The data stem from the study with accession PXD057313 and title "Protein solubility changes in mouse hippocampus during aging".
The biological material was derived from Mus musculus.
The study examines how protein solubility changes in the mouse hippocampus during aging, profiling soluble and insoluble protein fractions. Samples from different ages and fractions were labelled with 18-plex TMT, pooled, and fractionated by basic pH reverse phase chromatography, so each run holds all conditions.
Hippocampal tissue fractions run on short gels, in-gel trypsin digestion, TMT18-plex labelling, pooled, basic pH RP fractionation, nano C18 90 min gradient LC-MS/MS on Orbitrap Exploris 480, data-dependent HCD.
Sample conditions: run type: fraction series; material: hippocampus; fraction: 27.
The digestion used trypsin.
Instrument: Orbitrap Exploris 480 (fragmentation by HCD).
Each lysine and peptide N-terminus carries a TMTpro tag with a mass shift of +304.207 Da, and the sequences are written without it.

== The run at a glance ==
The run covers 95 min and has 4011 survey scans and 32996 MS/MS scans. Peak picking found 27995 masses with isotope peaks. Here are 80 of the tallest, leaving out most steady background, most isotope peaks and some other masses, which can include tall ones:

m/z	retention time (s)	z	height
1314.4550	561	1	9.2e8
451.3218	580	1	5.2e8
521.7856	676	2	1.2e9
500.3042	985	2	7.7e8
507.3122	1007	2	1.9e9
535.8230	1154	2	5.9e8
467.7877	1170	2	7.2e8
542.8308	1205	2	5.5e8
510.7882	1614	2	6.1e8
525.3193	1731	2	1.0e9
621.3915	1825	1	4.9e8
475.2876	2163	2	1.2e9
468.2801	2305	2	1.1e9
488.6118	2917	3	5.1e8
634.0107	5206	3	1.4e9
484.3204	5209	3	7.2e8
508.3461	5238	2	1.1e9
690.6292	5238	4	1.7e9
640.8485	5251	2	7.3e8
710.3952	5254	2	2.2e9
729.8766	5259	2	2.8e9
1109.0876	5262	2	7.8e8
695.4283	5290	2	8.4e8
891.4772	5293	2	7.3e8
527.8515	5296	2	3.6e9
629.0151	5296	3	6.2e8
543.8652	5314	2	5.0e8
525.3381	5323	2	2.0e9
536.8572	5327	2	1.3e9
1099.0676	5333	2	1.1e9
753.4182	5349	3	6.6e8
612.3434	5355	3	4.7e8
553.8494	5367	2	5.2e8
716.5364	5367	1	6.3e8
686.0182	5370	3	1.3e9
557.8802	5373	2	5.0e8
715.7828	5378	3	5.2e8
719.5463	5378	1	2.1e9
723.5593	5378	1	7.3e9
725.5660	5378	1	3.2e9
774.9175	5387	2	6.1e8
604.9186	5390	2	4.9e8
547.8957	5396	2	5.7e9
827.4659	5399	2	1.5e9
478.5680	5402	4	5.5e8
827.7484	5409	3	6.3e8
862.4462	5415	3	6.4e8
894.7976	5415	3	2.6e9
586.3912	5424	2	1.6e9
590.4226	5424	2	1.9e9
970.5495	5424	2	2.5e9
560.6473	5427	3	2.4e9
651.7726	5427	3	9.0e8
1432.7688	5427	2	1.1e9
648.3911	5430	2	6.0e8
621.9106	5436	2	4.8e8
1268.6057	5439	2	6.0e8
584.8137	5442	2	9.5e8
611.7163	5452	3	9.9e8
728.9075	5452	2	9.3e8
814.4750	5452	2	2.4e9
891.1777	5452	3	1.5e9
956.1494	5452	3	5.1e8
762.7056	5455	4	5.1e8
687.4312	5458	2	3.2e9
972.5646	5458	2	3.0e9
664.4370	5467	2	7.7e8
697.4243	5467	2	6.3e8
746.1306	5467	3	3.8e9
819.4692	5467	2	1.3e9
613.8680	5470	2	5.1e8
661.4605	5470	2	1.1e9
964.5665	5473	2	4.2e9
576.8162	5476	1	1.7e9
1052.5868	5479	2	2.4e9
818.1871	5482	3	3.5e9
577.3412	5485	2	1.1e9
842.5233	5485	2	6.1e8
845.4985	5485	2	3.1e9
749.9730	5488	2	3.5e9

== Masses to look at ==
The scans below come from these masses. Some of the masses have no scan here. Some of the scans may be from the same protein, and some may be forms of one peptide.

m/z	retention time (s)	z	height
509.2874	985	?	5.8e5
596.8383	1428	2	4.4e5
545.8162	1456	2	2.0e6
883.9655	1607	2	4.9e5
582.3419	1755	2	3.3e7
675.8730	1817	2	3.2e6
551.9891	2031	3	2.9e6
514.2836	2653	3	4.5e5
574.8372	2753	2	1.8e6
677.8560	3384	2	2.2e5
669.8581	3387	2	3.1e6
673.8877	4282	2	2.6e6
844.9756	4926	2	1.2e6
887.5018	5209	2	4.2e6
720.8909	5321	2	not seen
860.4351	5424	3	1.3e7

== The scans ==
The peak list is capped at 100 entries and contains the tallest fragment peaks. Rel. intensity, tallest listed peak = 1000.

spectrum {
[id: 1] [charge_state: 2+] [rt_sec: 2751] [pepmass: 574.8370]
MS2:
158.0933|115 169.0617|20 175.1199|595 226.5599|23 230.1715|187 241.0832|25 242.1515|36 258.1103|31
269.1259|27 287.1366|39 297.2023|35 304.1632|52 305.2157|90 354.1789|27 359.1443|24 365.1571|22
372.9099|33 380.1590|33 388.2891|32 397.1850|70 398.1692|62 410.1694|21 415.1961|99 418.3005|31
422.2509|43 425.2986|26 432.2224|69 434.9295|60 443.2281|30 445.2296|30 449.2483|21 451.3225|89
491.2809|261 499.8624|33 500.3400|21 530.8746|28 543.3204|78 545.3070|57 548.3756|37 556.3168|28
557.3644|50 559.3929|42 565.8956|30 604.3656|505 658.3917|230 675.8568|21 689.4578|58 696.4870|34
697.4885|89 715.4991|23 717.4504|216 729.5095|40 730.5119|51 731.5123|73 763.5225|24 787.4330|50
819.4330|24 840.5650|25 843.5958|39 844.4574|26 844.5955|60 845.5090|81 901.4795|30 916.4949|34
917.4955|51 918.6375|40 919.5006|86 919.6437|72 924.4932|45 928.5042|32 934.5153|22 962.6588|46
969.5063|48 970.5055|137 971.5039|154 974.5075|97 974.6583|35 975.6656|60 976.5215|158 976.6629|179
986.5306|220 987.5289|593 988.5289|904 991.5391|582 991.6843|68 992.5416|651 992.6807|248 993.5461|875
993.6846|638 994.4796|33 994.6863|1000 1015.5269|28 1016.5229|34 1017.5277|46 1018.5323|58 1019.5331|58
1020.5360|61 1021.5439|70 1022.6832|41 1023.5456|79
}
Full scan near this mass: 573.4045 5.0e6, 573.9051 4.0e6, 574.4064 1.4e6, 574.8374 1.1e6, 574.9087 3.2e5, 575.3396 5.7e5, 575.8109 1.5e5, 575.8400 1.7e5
Top candidate: GELLQER (50%) or GELIQER (50%)
These differ only by I and L, which have the same mass.
From: Limbin (Evc2, Q8K1G2) (or a close relative)
What each peak is for the leading candidate: 175.1199: y1; 304.1632: y2; 432.2224: y3; 545.3070: y4; 658.3917: y5; 787.4330: y6; 491.2809: b2; 604.3656: b3; 717.4504: b4; 845.5090: b5; 158.0933: y1-NH3; 287.1366: y2-NH3; 415.1961: y3-NH3; 689.4578: a4; 305.2157: tag ion

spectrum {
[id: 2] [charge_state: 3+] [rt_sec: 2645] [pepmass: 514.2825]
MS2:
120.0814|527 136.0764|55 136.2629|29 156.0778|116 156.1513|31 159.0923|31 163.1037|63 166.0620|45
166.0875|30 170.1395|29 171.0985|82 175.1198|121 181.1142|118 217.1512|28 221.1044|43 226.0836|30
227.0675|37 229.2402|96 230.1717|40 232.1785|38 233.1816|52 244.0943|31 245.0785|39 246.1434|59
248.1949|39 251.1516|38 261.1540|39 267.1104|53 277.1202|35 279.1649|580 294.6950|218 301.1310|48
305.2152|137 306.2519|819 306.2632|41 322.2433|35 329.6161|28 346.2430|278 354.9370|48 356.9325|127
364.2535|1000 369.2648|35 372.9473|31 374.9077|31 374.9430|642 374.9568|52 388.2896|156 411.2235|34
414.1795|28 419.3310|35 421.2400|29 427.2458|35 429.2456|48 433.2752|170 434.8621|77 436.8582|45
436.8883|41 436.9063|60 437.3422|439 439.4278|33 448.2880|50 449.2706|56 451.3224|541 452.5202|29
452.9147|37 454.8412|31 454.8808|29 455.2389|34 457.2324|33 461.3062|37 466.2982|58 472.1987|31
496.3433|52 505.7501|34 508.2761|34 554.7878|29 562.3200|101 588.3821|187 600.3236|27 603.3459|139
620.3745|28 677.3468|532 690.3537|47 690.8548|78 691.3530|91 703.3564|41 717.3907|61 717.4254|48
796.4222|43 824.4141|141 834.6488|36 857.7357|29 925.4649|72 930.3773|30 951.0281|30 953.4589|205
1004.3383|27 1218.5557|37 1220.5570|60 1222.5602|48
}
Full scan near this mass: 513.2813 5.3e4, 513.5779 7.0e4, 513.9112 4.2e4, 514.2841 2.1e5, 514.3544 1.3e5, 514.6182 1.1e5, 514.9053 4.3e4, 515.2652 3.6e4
Top candidate: QEDFEHK (99%)
From: Protein KRI1 homolog (Kri1, Q8VDQ9)
What each peak is: 451.3224: y1; 588.3821: y2; 294.6950: y2 2+; 717.4254: y3; 554.7878: y6 2+; 433.2752: b1; 562.3200: b2; 677.3468: b3; 824.4141: b4; 953.4589: b5; 796.4222: a4; 925.4649: a5; 508.2761: prec-H2O 3+; 414.1795: internal-FEH; 120.0814: immonium F; 305.2152: tag ion

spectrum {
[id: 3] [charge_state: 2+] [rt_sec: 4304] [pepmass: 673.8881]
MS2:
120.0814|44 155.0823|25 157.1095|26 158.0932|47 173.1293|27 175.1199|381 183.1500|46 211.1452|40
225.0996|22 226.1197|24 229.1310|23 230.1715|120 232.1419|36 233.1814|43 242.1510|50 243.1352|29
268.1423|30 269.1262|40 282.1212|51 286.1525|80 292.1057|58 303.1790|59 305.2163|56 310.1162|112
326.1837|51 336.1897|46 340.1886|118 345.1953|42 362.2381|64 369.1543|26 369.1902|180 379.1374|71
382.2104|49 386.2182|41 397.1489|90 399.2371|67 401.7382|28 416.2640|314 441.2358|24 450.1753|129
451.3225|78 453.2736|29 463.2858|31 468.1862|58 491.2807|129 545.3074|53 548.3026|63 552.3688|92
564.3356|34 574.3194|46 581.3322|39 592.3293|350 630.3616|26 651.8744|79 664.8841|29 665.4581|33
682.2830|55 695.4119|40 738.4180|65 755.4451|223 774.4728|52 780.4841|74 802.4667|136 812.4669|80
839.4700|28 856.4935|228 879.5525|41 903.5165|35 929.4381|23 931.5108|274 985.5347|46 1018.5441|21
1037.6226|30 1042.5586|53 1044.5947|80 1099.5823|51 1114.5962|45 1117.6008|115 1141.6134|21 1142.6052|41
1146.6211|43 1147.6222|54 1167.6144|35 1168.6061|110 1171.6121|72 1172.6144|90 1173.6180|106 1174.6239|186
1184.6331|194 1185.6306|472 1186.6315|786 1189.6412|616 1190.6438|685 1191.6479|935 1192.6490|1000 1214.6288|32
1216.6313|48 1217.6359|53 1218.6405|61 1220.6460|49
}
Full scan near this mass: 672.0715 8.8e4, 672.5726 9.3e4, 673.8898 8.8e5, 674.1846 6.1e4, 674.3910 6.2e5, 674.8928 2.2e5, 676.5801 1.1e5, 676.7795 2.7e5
Top candidate: GETPLELQR (99%)
From: UBX domain-containing protein 2B (Ubxn2b, Q0KL01)
What each peak is: 175.1199: y1; 303.1790: y2; 416.2640: y3; 545.3074: y4; 755.4451: y6; 856.4935: y7; 985.5347: y8; 362.2381: b1; 491.2807: b2; 592.3293: b3; 802.4667: b5; 931.5108: b6; 1044.5947: b7; 157.1095: y1-H2O; 158.0932: y1-NH3; 286.1525: y2-NH3; 399.2371: y3-NH3; 738.4180: y6-NH3; 839.4700: y7-NH3; 574.3194: b3-H2O; 463.2858: a2; 564.3356: a3; 774.4728: a5; 903.5165: a6; 664.8841: prec-H2O 2+; 340.1886: internal-PLE; 441.2358: internal-ETPL; 453.2736: internal-PLEL; 581.3322: internal-PLELQ; 305.2163: tag ion

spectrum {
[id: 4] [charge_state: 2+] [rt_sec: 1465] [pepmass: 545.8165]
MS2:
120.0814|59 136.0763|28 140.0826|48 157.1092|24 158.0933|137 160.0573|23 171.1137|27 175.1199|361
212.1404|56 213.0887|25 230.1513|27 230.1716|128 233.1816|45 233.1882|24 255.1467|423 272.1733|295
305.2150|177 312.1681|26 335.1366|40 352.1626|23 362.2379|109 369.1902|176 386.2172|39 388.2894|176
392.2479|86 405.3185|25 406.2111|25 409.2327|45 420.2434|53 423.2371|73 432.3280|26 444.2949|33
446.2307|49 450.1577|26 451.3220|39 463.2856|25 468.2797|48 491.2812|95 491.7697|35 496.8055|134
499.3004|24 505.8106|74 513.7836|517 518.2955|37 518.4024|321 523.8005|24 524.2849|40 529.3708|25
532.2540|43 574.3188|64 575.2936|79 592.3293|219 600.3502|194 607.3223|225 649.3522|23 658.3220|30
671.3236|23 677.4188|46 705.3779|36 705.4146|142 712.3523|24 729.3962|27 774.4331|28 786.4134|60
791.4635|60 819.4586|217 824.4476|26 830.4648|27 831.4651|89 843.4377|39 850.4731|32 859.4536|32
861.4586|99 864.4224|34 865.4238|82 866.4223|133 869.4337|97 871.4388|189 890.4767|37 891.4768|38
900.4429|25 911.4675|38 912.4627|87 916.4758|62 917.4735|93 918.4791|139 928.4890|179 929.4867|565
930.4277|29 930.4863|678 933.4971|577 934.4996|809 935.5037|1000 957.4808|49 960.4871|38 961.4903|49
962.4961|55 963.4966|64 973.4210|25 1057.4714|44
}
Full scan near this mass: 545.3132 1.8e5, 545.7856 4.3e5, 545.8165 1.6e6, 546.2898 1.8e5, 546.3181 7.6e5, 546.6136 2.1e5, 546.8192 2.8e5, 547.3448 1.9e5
Top candidate: GETLNPR (99%)
From: Retinol dehydrogenase 13 (Rdh13, Q8CEE7)
What each peak is: 175.1199: y1; 272.1733: y2; 386.2172: y3; 499.3004: y4; 600.3502: y5; 729.3962: y6; 362.2379: b1; 491.2812: b2; 592.3293: b3; 705.4146: b4; 819.4586: b5; 157.1092: y1-H2O; 158.0933: y1-NH3; 255.1467: y2-NH3; 369.1902: y3-NH3; 574.3188: b3-H2O; 463.2856: a2; 677.4188: a4; 791.4635: a5; 305.2150: tag ion

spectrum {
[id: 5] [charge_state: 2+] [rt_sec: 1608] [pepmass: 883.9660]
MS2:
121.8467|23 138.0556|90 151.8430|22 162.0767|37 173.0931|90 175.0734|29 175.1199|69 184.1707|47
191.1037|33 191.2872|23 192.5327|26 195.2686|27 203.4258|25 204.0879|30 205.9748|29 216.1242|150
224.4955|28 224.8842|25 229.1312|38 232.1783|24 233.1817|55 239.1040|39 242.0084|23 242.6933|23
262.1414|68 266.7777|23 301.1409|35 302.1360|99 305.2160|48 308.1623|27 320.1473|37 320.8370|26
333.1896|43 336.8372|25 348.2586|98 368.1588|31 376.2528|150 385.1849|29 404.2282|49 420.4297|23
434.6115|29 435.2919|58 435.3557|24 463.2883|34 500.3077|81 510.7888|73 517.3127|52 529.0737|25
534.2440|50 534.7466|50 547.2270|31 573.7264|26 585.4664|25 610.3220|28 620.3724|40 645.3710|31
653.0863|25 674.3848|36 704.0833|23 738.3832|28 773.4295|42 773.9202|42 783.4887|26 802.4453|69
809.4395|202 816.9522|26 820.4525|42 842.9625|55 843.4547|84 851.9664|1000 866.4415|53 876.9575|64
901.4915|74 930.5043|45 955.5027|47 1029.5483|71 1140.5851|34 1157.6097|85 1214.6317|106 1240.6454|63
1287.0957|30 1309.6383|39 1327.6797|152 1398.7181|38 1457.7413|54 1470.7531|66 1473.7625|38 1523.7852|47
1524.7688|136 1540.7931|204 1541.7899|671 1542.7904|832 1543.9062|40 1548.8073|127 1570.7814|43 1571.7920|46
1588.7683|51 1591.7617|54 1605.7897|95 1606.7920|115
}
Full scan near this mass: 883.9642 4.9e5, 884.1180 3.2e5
Top candidate: ASM(ox)QQQQQLASAR (90%)
From: Chromatin target of PRMT1 protein (Chtop, Q9CY57)
What each peak is: 175.1199: y1; 333.1896: y3; 404.2282: y4; 517.3127: y5; 645.3710: y6; 773.4295: y7; 901.4915: y8; 1029.5483: y9; 1157.6097: y10; 376.2528: b1; 463.2883: b2; 610.3220: b3; 738.3832: b4; 866.4415: b5; 229.1312: y2-NH3; 1140.5851: y10-NH3; 1240.6454: y11-CH4SO; 1327.6797: y12-CH4SO; 674.3848: b4-CH4SO; 802.4453: b5-CH4SO; 930.5043: b6-CH4SO; 348.2586: a1; 435.2919: a2; 851.9664: prec-CH4SO 2+; 305.2160: tag ion

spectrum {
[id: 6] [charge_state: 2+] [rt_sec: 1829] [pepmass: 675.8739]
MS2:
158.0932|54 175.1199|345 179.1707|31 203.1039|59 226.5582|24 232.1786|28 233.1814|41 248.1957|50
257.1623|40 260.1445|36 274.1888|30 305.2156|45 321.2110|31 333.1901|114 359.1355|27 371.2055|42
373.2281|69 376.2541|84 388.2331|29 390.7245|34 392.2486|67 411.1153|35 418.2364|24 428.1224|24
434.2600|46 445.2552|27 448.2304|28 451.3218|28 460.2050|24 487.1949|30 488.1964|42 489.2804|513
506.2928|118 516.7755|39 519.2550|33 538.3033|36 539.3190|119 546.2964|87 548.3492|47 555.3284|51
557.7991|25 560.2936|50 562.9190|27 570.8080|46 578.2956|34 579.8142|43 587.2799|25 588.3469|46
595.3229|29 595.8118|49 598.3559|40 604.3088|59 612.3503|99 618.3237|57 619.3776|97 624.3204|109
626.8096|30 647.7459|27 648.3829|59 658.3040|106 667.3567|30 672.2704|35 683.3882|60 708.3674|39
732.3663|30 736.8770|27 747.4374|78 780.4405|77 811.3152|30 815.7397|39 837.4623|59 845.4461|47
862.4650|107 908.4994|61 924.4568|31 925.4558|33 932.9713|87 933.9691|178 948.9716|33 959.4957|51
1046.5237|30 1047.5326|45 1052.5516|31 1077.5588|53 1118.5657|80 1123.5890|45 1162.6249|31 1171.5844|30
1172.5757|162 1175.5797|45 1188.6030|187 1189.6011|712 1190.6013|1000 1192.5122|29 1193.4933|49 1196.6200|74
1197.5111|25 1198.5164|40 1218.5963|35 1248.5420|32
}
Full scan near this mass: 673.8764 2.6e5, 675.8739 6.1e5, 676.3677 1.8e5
Top candidate: SNLQDTNVR (99%)
From: Erythrocyte membrane protein band 4.1 like 4b (Epb41l4b, A2ALK6)
What each peak is: 175.1199: y1; 274.1888: y2; 388.2331: y3; 489.2804: y4; 604.3088: y5; 732.3663: y6; 845.4461: y7; 959.4957: y8; 392.2486: b1; 506.2928: b2; 619.3776: b3; 747.4374: b4; 862.4650: b5; 1077.5588: b7; 158.0932: y1-NH3; 257.1623: y2-NH3; 371.2055: y3-NH3; 587.2799: y5-NH3; 667.3567: prec-NH3 2+; 305.2156: tag ion

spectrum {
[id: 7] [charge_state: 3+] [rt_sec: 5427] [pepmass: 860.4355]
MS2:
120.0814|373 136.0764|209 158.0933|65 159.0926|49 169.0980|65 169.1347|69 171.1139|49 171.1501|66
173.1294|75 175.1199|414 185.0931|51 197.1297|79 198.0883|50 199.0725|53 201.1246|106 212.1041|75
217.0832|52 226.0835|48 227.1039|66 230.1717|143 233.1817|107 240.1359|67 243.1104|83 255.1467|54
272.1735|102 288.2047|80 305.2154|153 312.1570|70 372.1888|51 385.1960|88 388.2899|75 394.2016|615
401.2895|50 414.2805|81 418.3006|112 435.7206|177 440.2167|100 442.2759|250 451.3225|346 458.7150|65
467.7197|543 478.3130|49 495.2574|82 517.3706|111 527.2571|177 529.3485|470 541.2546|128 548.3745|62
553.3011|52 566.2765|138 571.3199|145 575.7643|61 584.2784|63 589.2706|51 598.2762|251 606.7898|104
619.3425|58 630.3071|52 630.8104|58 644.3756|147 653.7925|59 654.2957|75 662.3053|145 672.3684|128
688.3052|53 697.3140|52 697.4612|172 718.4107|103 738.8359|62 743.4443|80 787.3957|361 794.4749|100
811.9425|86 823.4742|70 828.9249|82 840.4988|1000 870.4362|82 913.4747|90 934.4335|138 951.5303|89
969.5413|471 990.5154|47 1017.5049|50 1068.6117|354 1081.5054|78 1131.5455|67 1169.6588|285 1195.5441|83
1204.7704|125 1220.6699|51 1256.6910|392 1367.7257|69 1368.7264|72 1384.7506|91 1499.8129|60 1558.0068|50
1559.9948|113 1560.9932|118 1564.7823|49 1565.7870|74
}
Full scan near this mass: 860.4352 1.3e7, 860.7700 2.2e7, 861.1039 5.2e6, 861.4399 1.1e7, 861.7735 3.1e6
Top candidate: HETDM(ox)FNQSTVEPVDQLLR (99%)
From: Growth arrest-specific protein 7 (Gas7, Q60780)
What each peak is: 175.1199: y1; 288.2047: y2; 401.2895: y3; 529.3485: y4; 644.3756: y5; 743.4443: y6; 840.4988: y7; 969.5413: y8; 1068.6117: y9; 1169.6588: y10; 1256.6910: y11; 1384.7506: y12; 442.2759: b1; 571.3199: b2; 672.3684: b3; 787.3957: b4; 394.2016: b4 2+; 934.4335: b5; 467.7197: b5 2+; 1081.5054: b6; 541.2546: b6 2+; 1195.5441: b7; 598.2762: b7 2+; 662.3053: b8 2+; 158.0933: y1-NH3; 823.4742: y7-NH3; 951.5303: y8-H2O; 1367.7257: y12-NH3; 385.1960: b4-H2O 2+; 870.4362: b5-CH4SO; 458.7150: b5-H2O 2+; 1017.5049: b6-CH4SO; 1131.5455: b7-CH4SO; 589.2706: b7-H2O 2+; 653.7925: b8-NH3 2+; 697.3140: b9-NH3 2+; 414.2805: a1; 169.1347: internal-PV-CO; 173.1294: internal-TV-CO; 197.1297: internal-PV; 199.0725: internal-TD-H2O; 201.1246: internal-TV; 217.0832: internal-TD; 227.1039: internal-EP; 243.1104: internal-NQ; 312.1570: internal-PVD; 440.2167: internal-PVDQ; 553.3011: internal-PVDQL; 120.0814: immonium F; 305.2154: tag ion; 654.2957: b8-NH3 2+ iso1; 1368.7264: y12-NH3 iso1

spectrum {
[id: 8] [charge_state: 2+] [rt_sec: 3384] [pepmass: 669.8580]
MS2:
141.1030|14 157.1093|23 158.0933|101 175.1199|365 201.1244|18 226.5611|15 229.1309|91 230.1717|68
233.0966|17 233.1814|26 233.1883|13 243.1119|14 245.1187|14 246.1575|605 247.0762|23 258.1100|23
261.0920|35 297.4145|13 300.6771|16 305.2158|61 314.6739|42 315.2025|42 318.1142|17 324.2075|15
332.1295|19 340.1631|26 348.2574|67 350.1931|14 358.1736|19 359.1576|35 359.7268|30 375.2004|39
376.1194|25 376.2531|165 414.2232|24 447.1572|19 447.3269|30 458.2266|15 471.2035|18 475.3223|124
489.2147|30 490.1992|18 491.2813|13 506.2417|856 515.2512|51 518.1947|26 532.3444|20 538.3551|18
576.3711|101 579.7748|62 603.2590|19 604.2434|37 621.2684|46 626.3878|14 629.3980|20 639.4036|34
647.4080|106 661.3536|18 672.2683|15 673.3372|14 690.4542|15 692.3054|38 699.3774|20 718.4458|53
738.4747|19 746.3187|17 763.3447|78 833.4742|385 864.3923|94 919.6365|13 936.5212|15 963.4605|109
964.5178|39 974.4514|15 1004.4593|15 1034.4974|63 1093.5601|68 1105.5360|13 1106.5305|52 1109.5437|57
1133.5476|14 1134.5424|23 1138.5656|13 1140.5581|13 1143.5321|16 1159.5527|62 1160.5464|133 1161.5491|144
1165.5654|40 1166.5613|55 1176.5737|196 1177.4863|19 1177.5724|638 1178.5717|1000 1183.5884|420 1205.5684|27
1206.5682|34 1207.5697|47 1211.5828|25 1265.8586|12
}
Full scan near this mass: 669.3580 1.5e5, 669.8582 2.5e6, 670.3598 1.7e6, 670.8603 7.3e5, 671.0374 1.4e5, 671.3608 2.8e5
Top candidate: AVTAADMEAR (99%)
From: Calpain-5 (Capn5, O08688)
What each peak is: 175.1199: y1; 246.1575: y2; 375.2004: y3; 506.2417: y4; 621.2684: y5; 692.3054: y6; 763.3447: y7; 864.3923: y8; 963.4605: y9; 376.2531: b1; 475.3223: b2; 576.3711: b3; 647.4080: b4; 718.4458: b5; 833.4742: b6; 964.5178: b7; 1093.5601: b8; 157.1093: y1-H2O; 158.0933: y1-NH3; 229.1309: y2-NH3; 358.1736: y3-NH3; 489.2147: y4-NH3; 603.2590: y5-H2O; 604.2434: y5-NH3; 746.3187: y7-NH3; 629.3980: b4-H2O; 348.2574: a1; 447.3269: a2; 690.4542: a5; 936.5212: a7; 201.1244: internal-VT; 233.0966: internal-ME-CO; 247.0762: internal-DM; 258.1100: internal-AAD; 261.0920: internal-ME; 318.1142: internal-ADM; 332.1295: internal-MEA; 359.1576: internal-TAAD; 376.1194: internal-DME; 447.1572: internal-ADME; 305.2158: tag ion

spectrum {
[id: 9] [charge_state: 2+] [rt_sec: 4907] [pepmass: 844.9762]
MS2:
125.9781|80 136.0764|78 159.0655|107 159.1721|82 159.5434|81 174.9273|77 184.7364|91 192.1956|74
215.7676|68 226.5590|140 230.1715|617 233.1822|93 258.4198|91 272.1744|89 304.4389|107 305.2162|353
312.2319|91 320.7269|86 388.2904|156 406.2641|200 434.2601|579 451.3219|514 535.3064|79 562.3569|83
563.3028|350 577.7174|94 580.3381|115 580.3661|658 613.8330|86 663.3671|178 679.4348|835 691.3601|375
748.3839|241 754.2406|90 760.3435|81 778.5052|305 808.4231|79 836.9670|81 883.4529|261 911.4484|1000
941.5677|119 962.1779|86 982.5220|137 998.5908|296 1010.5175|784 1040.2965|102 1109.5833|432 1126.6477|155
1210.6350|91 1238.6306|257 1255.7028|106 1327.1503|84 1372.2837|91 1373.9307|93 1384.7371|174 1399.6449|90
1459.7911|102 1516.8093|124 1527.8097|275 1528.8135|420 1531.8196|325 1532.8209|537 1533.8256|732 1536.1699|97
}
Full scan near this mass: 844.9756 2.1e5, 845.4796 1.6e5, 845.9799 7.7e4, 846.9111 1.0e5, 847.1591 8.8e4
Top candidate: EEQGYVVEK (99%)
From: GRIP and coiled-coil domain-containing protein 2 (Gcc2, Q8CHG3)
What each peak is: 451.3219: y1; 580.3661: y2; 679.4348: y3; 778.5052: y4; 941.5677: y5; 998.5908: y6; 1126.6477: y7; 1255.7028: y8; 434.2601: b1; 563.3028: b2; 691.3601: b3; 748.3839: b4; 911.4484: b5; 1010.5175: b6; 1109.5833: b7; 1238.6306: b8; 562.3569: y2-H2O; 406.2641: a1; 535.3064: a2; 663.3671: a3; 883.4529: a5; 982.5220: a6; 1210.6350: a8; 136.0764: immonium Y; 305.2162: tag ion

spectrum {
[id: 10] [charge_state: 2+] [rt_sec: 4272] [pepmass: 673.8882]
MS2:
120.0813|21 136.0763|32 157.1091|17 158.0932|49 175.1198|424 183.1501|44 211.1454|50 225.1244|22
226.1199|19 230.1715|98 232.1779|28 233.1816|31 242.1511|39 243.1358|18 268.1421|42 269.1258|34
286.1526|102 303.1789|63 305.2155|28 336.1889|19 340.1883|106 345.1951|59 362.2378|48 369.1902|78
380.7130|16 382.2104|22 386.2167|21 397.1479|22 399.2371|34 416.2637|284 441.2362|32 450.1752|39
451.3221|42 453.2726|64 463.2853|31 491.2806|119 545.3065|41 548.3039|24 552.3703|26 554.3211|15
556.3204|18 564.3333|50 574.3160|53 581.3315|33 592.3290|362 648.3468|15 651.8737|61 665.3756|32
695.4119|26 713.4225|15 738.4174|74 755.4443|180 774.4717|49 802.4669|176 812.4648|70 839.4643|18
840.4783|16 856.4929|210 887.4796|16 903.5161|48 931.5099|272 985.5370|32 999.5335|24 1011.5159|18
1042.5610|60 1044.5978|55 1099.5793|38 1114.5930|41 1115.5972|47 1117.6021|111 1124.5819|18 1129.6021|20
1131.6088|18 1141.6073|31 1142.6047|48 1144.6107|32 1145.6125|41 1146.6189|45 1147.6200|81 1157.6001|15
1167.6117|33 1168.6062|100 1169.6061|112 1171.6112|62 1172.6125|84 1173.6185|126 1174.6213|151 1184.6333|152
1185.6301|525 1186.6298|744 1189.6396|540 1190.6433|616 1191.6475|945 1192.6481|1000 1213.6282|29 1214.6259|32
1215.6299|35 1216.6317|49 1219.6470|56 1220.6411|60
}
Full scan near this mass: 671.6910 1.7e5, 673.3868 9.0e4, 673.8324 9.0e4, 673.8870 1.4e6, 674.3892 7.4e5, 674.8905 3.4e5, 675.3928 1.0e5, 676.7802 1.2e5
The same precursor as scan 3. Shared peaks include that scan's b7, y1, y2, y3, y4, y6, y7 and y8.
Top candidate: GETPLELQR (99%)
From: UBX domain-containing protein 2B (Ubxn2b, Q0KL01)
What each peak is: 175.1198: y1; 303.1789: y2; 416.2637: y3; 545.3065: y4; 755.4443: y6; 856.4929: y7; 985.5370: y8; 362.2378: b1; 491.2806: b2; 592.3290: b3; 802.4669: b5; 931.5099: b6; 1044.5978: b7; 157.1091: y1-H2O; 158.0932: y1-NH3; 286.1526: y2-NH3; 399.2371: y3-NH3; 738.4174: y6-NH3; 839.4643: y7-NH3; 574.3160: b3-H2O; 463.2853: a2; 564.3333: a3; 774.4717: a5; 903.5161: a6; 665.3756: prec-NH3 2+; 340.1883: internal-PLE; 441.2362: internal-ETPL; 453.2726: internal-PLEL; 581.3315: internal-PLELQ; 305.2155: tag ion

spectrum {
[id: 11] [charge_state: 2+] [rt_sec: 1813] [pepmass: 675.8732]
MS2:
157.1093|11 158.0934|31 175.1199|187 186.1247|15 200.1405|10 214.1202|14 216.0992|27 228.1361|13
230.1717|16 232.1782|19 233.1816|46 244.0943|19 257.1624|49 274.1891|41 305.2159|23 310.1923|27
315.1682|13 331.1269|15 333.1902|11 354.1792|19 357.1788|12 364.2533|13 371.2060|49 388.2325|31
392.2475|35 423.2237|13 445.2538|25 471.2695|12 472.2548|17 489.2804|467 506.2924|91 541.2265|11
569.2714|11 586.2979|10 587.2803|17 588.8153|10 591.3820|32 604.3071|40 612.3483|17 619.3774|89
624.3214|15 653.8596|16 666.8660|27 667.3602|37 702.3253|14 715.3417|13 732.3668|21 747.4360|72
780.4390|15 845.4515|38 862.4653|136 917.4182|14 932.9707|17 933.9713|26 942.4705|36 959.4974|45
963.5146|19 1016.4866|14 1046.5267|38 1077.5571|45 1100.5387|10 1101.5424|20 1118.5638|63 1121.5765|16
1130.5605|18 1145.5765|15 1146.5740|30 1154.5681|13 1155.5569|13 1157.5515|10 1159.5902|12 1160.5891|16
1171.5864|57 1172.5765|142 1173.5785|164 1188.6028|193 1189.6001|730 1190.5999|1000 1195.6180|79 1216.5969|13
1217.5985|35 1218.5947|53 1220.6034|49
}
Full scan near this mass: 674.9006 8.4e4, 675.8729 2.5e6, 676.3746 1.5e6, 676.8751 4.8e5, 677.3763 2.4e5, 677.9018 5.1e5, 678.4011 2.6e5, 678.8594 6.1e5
Same precursor as scan 6 and at about the same time. Recurring here: that scan's y1, y2, y3, y4, y5, y6, y7 and y8.
Top candidate: SNLQDTNVR (99%)
From: Erythrocyte membrane protein band 4.1 like 4b (Epb41l4b, A2ALK6)
What each peak is: 175.1199: y1; 274.1891: y2; 388.2325: y3; 489.2804: y4; 604.3071: y5; 732.3668: y6; 845.4515: y7; 959.4974: y8; 392.2475: b1; 506.2924: b2; 619.3774: b3; 747.4360: b4; 862.4653: b5; 963.5146: b6; 1077.5571: b7; 157.1093: y1-H2O; 158.0934: y1-NH3; 257.1624: y2-NH3; 371.2060: y3-NH3; 471.2695: y4-H2O; 472.2548: y4-NH3; 586.2979: y5-H2O; 587.2803: y5-NH3; 715.3417: y6-NH3; 942.4705: y8-NH3; 1159.5902: b8-NH3; 364.2533: a1; 591.3820: a3; 666.8660: prec-H2O 2+; 667.3602: prec-NH3 2+; 315.1682: internal-TNV; 331.1269: internal-DTN; 357.1788: internal-LQD; 305.2159: tag ion; 1160.5891: b8-NH3 iso1

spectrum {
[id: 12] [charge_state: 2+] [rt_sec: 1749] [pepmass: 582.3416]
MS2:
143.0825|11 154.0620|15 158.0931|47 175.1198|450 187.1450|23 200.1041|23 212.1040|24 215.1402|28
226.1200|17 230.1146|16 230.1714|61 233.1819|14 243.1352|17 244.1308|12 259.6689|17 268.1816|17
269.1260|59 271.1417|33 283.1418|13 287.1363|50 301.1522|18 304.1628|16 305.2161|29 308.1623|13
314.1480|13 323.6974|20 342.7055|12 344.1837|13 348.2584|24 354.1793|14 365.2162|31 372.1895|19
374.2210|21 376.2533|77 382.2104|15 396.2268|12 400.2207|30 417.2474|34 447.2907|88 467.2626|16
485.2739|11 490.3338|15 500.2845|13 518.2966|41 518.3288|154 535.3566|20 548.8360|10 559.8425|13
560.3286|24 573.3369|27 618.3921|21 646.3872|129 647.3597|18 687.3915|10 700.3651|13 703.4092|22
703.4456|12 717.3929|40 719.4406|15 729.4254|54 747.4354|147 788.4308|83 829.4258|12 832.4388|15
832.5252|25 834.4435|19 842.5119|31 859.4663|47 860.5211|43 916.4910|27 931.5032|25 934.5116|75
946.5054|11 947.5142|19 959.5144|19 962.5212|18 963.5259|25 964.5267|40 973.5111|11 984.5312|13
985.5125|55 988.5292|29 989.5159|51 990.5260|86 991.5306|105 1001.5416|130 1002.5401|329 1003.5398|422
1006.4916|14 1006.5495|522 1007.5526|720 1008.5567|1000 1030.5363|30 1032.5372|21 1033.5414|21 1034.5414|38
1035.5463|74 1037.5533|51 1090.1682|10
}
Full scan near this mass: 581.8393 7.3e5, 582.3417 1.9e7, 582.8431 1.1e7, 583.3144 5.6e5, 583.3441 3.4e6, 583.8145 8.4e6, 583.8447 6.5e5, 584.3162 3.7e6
Top candidate: AAAQTLER (99%)
From: Purine nucleoside phosphorylase (Pnp, P23492)
What each peak is: 175.1198: y1; 304.1628: y2; 417.2474: y3; 518.2966: y4; 717.3929: y6; 788.4308: y7; 376.2533: b1; 447.2907: b2; 518.3288: b3; 646.3872: b4; 747.4354: b5; 860.5211: b6; 158.0931: y1-NH3; 287.1363: y2-NH3; 400.2207: y3-NH3; 500.2845: y4-H2O; 700.3651: y6-NH3; 729.4254: b5-H2O; 842.5119: b6-H2O; 348.2584: a1; 490.3338: a3; 618.3921: a4; 719.4406: a5; 832.5252: a6; 573.3369: prec-H2O 2+; 271.1417: internal-AAQ; 283.1418: internal-AQT-H2O; 301.1522: internal-AQT; 344.1837: internal-TLE; 372.1895: internal-AAQT; 305.2161: tag ion

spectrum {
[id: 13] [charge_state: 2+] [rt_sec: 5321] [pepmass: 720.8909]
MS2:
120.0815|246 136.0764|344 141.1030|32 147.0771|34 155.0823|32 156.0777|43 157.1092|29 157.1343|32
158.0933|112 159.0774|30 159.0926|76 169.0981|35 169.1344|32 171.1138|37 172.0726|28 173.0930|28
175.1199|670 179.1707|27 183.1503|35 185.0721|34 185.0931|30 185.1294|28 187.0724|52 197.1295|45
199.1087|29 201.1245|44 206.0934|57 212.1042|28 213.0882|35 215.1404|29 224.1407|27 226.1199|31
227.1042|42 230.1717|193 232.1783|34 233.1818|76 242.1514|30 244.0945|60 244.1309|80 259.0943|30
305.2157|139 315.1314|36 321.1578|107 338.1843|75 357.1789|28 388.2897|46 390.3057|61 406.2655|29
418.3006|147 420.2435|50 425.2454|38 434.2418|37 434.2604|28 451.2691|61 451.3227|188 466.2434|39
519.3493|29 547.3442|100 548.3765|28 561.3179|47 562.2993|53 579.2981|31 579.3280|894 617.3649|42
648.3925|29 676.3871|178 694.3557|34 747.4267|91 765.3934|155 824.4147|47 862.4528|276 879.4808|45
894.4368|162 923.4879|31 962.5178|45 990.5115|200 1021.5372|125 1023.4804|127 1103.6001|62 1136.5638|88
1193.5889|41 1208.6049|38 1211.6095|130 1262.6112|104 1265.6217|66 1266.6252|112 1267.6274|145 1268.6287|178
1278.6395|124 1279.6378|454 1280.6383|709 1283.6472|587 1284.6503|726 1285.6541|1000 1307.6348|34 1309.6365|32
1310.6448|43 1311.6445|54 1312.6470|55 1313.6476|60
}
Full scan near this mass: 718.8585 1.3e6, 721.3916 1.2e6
Top candidate: LEEADQLYR (99%)
From: Protein O-mannosyl-transferase TMTC3 (Tmtc3, Q8BRH0)
What each peak is: 175.1199: y1; 338.1843: y2; 451.2691: y3; 579.3280: y4; 694.3557: y5; 765.3934: y6; 894.4368: y7; 1023.4804: y8; 418.3006: b1; 547.3442: b2; 676.3871: b3; 747.4267: b4; 862.4528: b5; 990.5115: b6; 1103.6001: b7; 157.1092: y1-H2O; 158.0933: y1-NH3; 321.1578: y2-NH3; 434.2418: y3-NH3; 561.3179: y4-H2O; 562.2993: y4-NH3; 390.3057: a1; 519.3493: a2; 648.3925: a3; 962.5178: a6; 315.1314: internal-ADQ; 357.1789: internal-DQL; 136.0764: immonium Y; 305.2157: tag ion

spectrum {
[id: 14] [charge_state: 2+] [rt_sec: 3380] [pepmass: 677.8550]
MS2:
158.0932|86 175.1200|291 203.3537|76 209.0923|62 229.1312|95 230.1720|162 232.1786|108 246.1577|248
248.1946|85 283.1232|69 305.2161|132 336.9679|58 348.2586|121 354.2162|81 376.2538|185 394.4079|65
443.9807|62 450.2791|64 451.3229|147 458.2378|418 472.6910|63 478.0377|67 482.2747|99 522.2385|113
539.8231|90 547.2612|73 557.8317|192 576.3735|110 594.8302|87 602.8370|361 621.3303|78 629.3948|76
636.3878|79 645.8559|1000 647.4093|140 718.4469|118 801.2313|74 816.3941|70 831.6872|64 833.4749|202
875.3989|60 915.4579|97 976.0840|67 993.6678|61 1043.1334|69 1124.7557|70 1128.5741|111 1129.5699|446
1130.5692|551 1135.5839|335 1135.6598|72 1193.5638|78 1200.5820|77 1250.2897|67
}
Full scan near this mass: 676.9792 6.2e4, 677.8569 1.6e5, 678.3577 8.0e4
Relative to scan 8, the neutral mass is about 15.99 Da heavier. Recurring here: scan 8's b1, b3, b4, b5, b6, y1 and y2. Moved by the same mass: scan 8's y4 to 522.2385.
Top candidate: AVTAADM(ox)EAR (99%)
From: Calpain-5 (Capn5, O08688)
What each peak is: 175.1200: y1; 246.1577: y2; 522.2385: y4; 376.2538: b1; 576.3735: b3; 647.4093: b4; 718.4469: b5; 833.4749: b6; 158.0932: y1-NH3; 229.1312: y2-NH3; 458.2378: y4-CH4SO; 816.3941: y8-CH4SO; 915.4579: y9-CH4SO; 629.3948: b4-H2O; 348.2586: a1; 645.8559: prec-CH4SO 2+; 305.2161: tag ion

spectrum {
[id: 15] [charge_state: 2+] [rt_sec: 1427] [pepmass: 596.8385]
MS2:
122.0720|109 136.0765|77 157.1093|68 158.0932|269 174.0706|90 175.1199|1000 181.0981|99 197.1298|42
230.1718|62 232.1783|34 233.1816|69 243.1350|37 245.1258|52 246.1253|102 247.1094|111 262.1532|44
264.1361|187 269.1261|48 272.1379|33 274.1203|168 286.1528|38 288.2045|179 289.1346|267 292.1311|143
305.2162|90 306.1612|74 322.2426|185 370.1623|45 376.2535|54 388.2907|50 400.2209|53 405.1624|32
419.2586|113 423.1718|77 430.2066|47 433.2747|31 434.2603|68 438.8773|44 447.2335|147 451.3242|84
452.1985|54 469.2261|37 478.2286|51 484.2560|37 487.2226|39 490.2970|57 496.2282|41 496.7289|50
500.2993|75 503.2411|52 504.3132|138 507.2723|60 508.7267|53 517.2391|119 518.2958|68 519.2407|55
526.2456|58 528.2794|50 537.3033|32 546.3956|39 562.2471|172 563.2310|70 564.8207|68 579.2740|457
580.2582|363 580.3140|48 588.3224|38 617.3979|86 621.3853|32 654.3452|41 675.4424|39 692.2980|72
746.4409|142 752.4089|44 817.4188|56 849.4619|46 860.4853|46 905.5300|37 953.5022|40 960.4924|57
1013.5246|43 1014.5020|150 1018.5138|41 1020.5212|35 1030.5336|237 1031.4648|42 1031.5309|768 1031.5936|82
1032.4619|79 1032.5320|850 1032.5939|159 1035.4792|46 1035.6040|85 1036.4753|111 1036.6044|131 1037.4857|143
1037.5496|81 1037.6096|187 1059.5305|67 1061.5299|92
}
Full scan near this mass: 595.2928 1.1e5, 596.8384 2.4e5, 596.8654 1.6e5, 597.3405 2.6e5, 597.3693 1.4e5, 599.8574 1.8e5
Top candidate: AQLENASR (99%)
From: Erythrocyte membrane protein band 4.1 like 4b (Epb41l4b, A2ALK6)
What each peak is: 175.1199: y1; 262.1532: y2; 447.2335: y4; 817.4188: y7; 376.2535: b1; 504.3132: b2; 617.3979: b3; 746.4409: b4; 860.4853: b5; 157.1093: y1-H2O; 158.0932: y1-NH3; 245.1258: y2-NH3; 430.2066: y4-NH3; 588.3224: prec-NH3 2+; 305.2162: tag ion

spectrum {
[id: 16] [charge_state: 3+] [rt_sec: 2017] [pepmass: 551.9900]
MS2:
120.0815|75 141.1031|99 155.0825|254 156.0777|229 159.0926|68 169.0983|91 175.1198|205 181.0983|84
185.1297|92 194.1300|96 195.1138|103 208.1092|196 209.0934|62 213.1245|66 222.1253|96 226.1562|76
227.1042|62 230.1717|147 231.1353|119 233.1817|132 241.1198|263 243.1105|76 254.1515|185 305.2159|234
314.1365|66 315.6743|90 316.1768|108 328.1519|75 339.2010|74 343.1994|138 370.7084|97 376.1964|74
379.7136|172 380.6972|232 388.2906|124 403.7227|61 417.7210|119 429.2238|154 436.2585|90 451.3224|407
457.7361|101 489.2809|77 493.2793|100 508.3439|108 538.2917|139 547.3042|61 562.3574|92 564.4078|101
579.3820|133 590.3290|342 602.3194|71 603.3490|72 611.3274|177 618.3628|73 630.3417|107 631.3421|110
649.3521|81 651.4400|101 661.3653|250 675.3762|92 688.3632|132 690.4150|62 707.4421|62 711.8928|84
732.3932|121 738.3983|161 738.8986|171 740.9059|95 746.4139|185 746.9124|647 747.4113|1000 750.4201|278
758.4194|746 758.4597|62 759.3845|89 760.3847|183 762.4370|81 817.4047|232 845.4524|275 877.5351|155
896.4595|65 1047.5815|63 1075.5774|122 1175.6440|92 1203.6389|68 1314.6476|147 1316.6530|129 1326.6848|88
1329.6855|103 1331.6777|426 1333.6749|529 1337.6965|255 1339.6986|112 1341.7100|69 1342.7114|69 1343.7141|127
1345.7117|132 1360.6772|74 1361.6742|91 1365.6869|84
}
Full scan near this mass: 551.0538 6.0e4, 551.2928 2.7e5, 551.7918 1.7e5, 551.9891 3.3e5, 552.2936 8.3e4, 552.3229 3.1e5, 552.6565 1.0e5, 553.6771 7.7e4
Top candidate: DREELQQK (90%)
From: A-kinase anchor protein 13 (Akap13, E9Q394)
What each peak is: 451.3224: y1; 579.3820: y2; 707.4421: y3; 417.7210: b4 2+; 1075.5774: b6; 538.2917: b6 2+; 1203.6389: b7; 602.3194: b7 2+; 562.3574: y2-NH3; 690.4150: y3-NH3; 688.3632: b3-NH3; 817.4047: b4-NH3; 1047.5815: a6; 1175.6440: a7; 305.2159: tag ion

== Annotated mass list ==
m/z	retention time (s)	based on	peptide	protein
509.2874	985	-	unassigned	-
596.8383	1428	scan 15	AQLENASR	Epb41l4b
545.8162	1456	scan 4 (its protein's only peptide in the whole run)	GETLNPR	Rdh13 (rests on one peptide)
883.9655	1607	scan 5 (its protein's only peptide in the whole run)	ASM(ox)QQQQQLASAR	Chtop (rests on one peptide)
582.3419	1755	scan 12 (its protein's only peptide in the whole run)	AAAQTLER	Pnp (rests on one peptide)
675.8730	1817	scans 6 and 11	SNLQDTNVR	Epb41l4b
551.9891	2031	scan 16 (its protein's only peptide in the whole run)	DREELQQK	Akap13 (rests on one peptide)
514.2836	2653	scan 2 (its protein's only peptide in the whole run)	QEDFEHK	Kri1 (rests on one peptide)
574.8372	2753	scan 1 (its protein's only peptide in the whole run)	GELLQER (I or L uncertain)	Evc2 (or a close relative) (rests on one peptide)
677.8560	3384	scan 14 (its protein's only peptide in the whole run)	AVTAADM(ox)EAR	Capn5 (rests on one peptide)
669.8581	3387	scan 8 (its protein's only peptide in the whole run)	AVTAADMEAR	Capn5 (rests on one peptide)
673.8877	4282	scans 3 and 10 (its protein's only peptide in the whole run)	GETPLELQR	Ubxn2b (rests on one peptide)
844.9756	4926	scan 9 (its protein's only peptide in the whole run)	EEQGYVVEK	Gcc2 (rests on one peptide)
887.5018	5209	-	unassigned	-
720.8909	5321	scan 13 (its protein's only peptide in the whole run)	LEEADQLYR	Tmtc3 (rests on one peptide)
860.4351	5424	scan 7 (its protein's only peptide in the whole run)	HETDM(ox)FNQSTVEPVDQLLR	Gas7 (rests on one peptide)

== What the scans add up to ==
- Scans 6, 11 and 15: 2 peptides of Erythrocyte membrane protein band 4.1 like 4b (Epb41l4b, A2ALK6). These scans cover residues 610-617 and 636-644 of its 899 residues.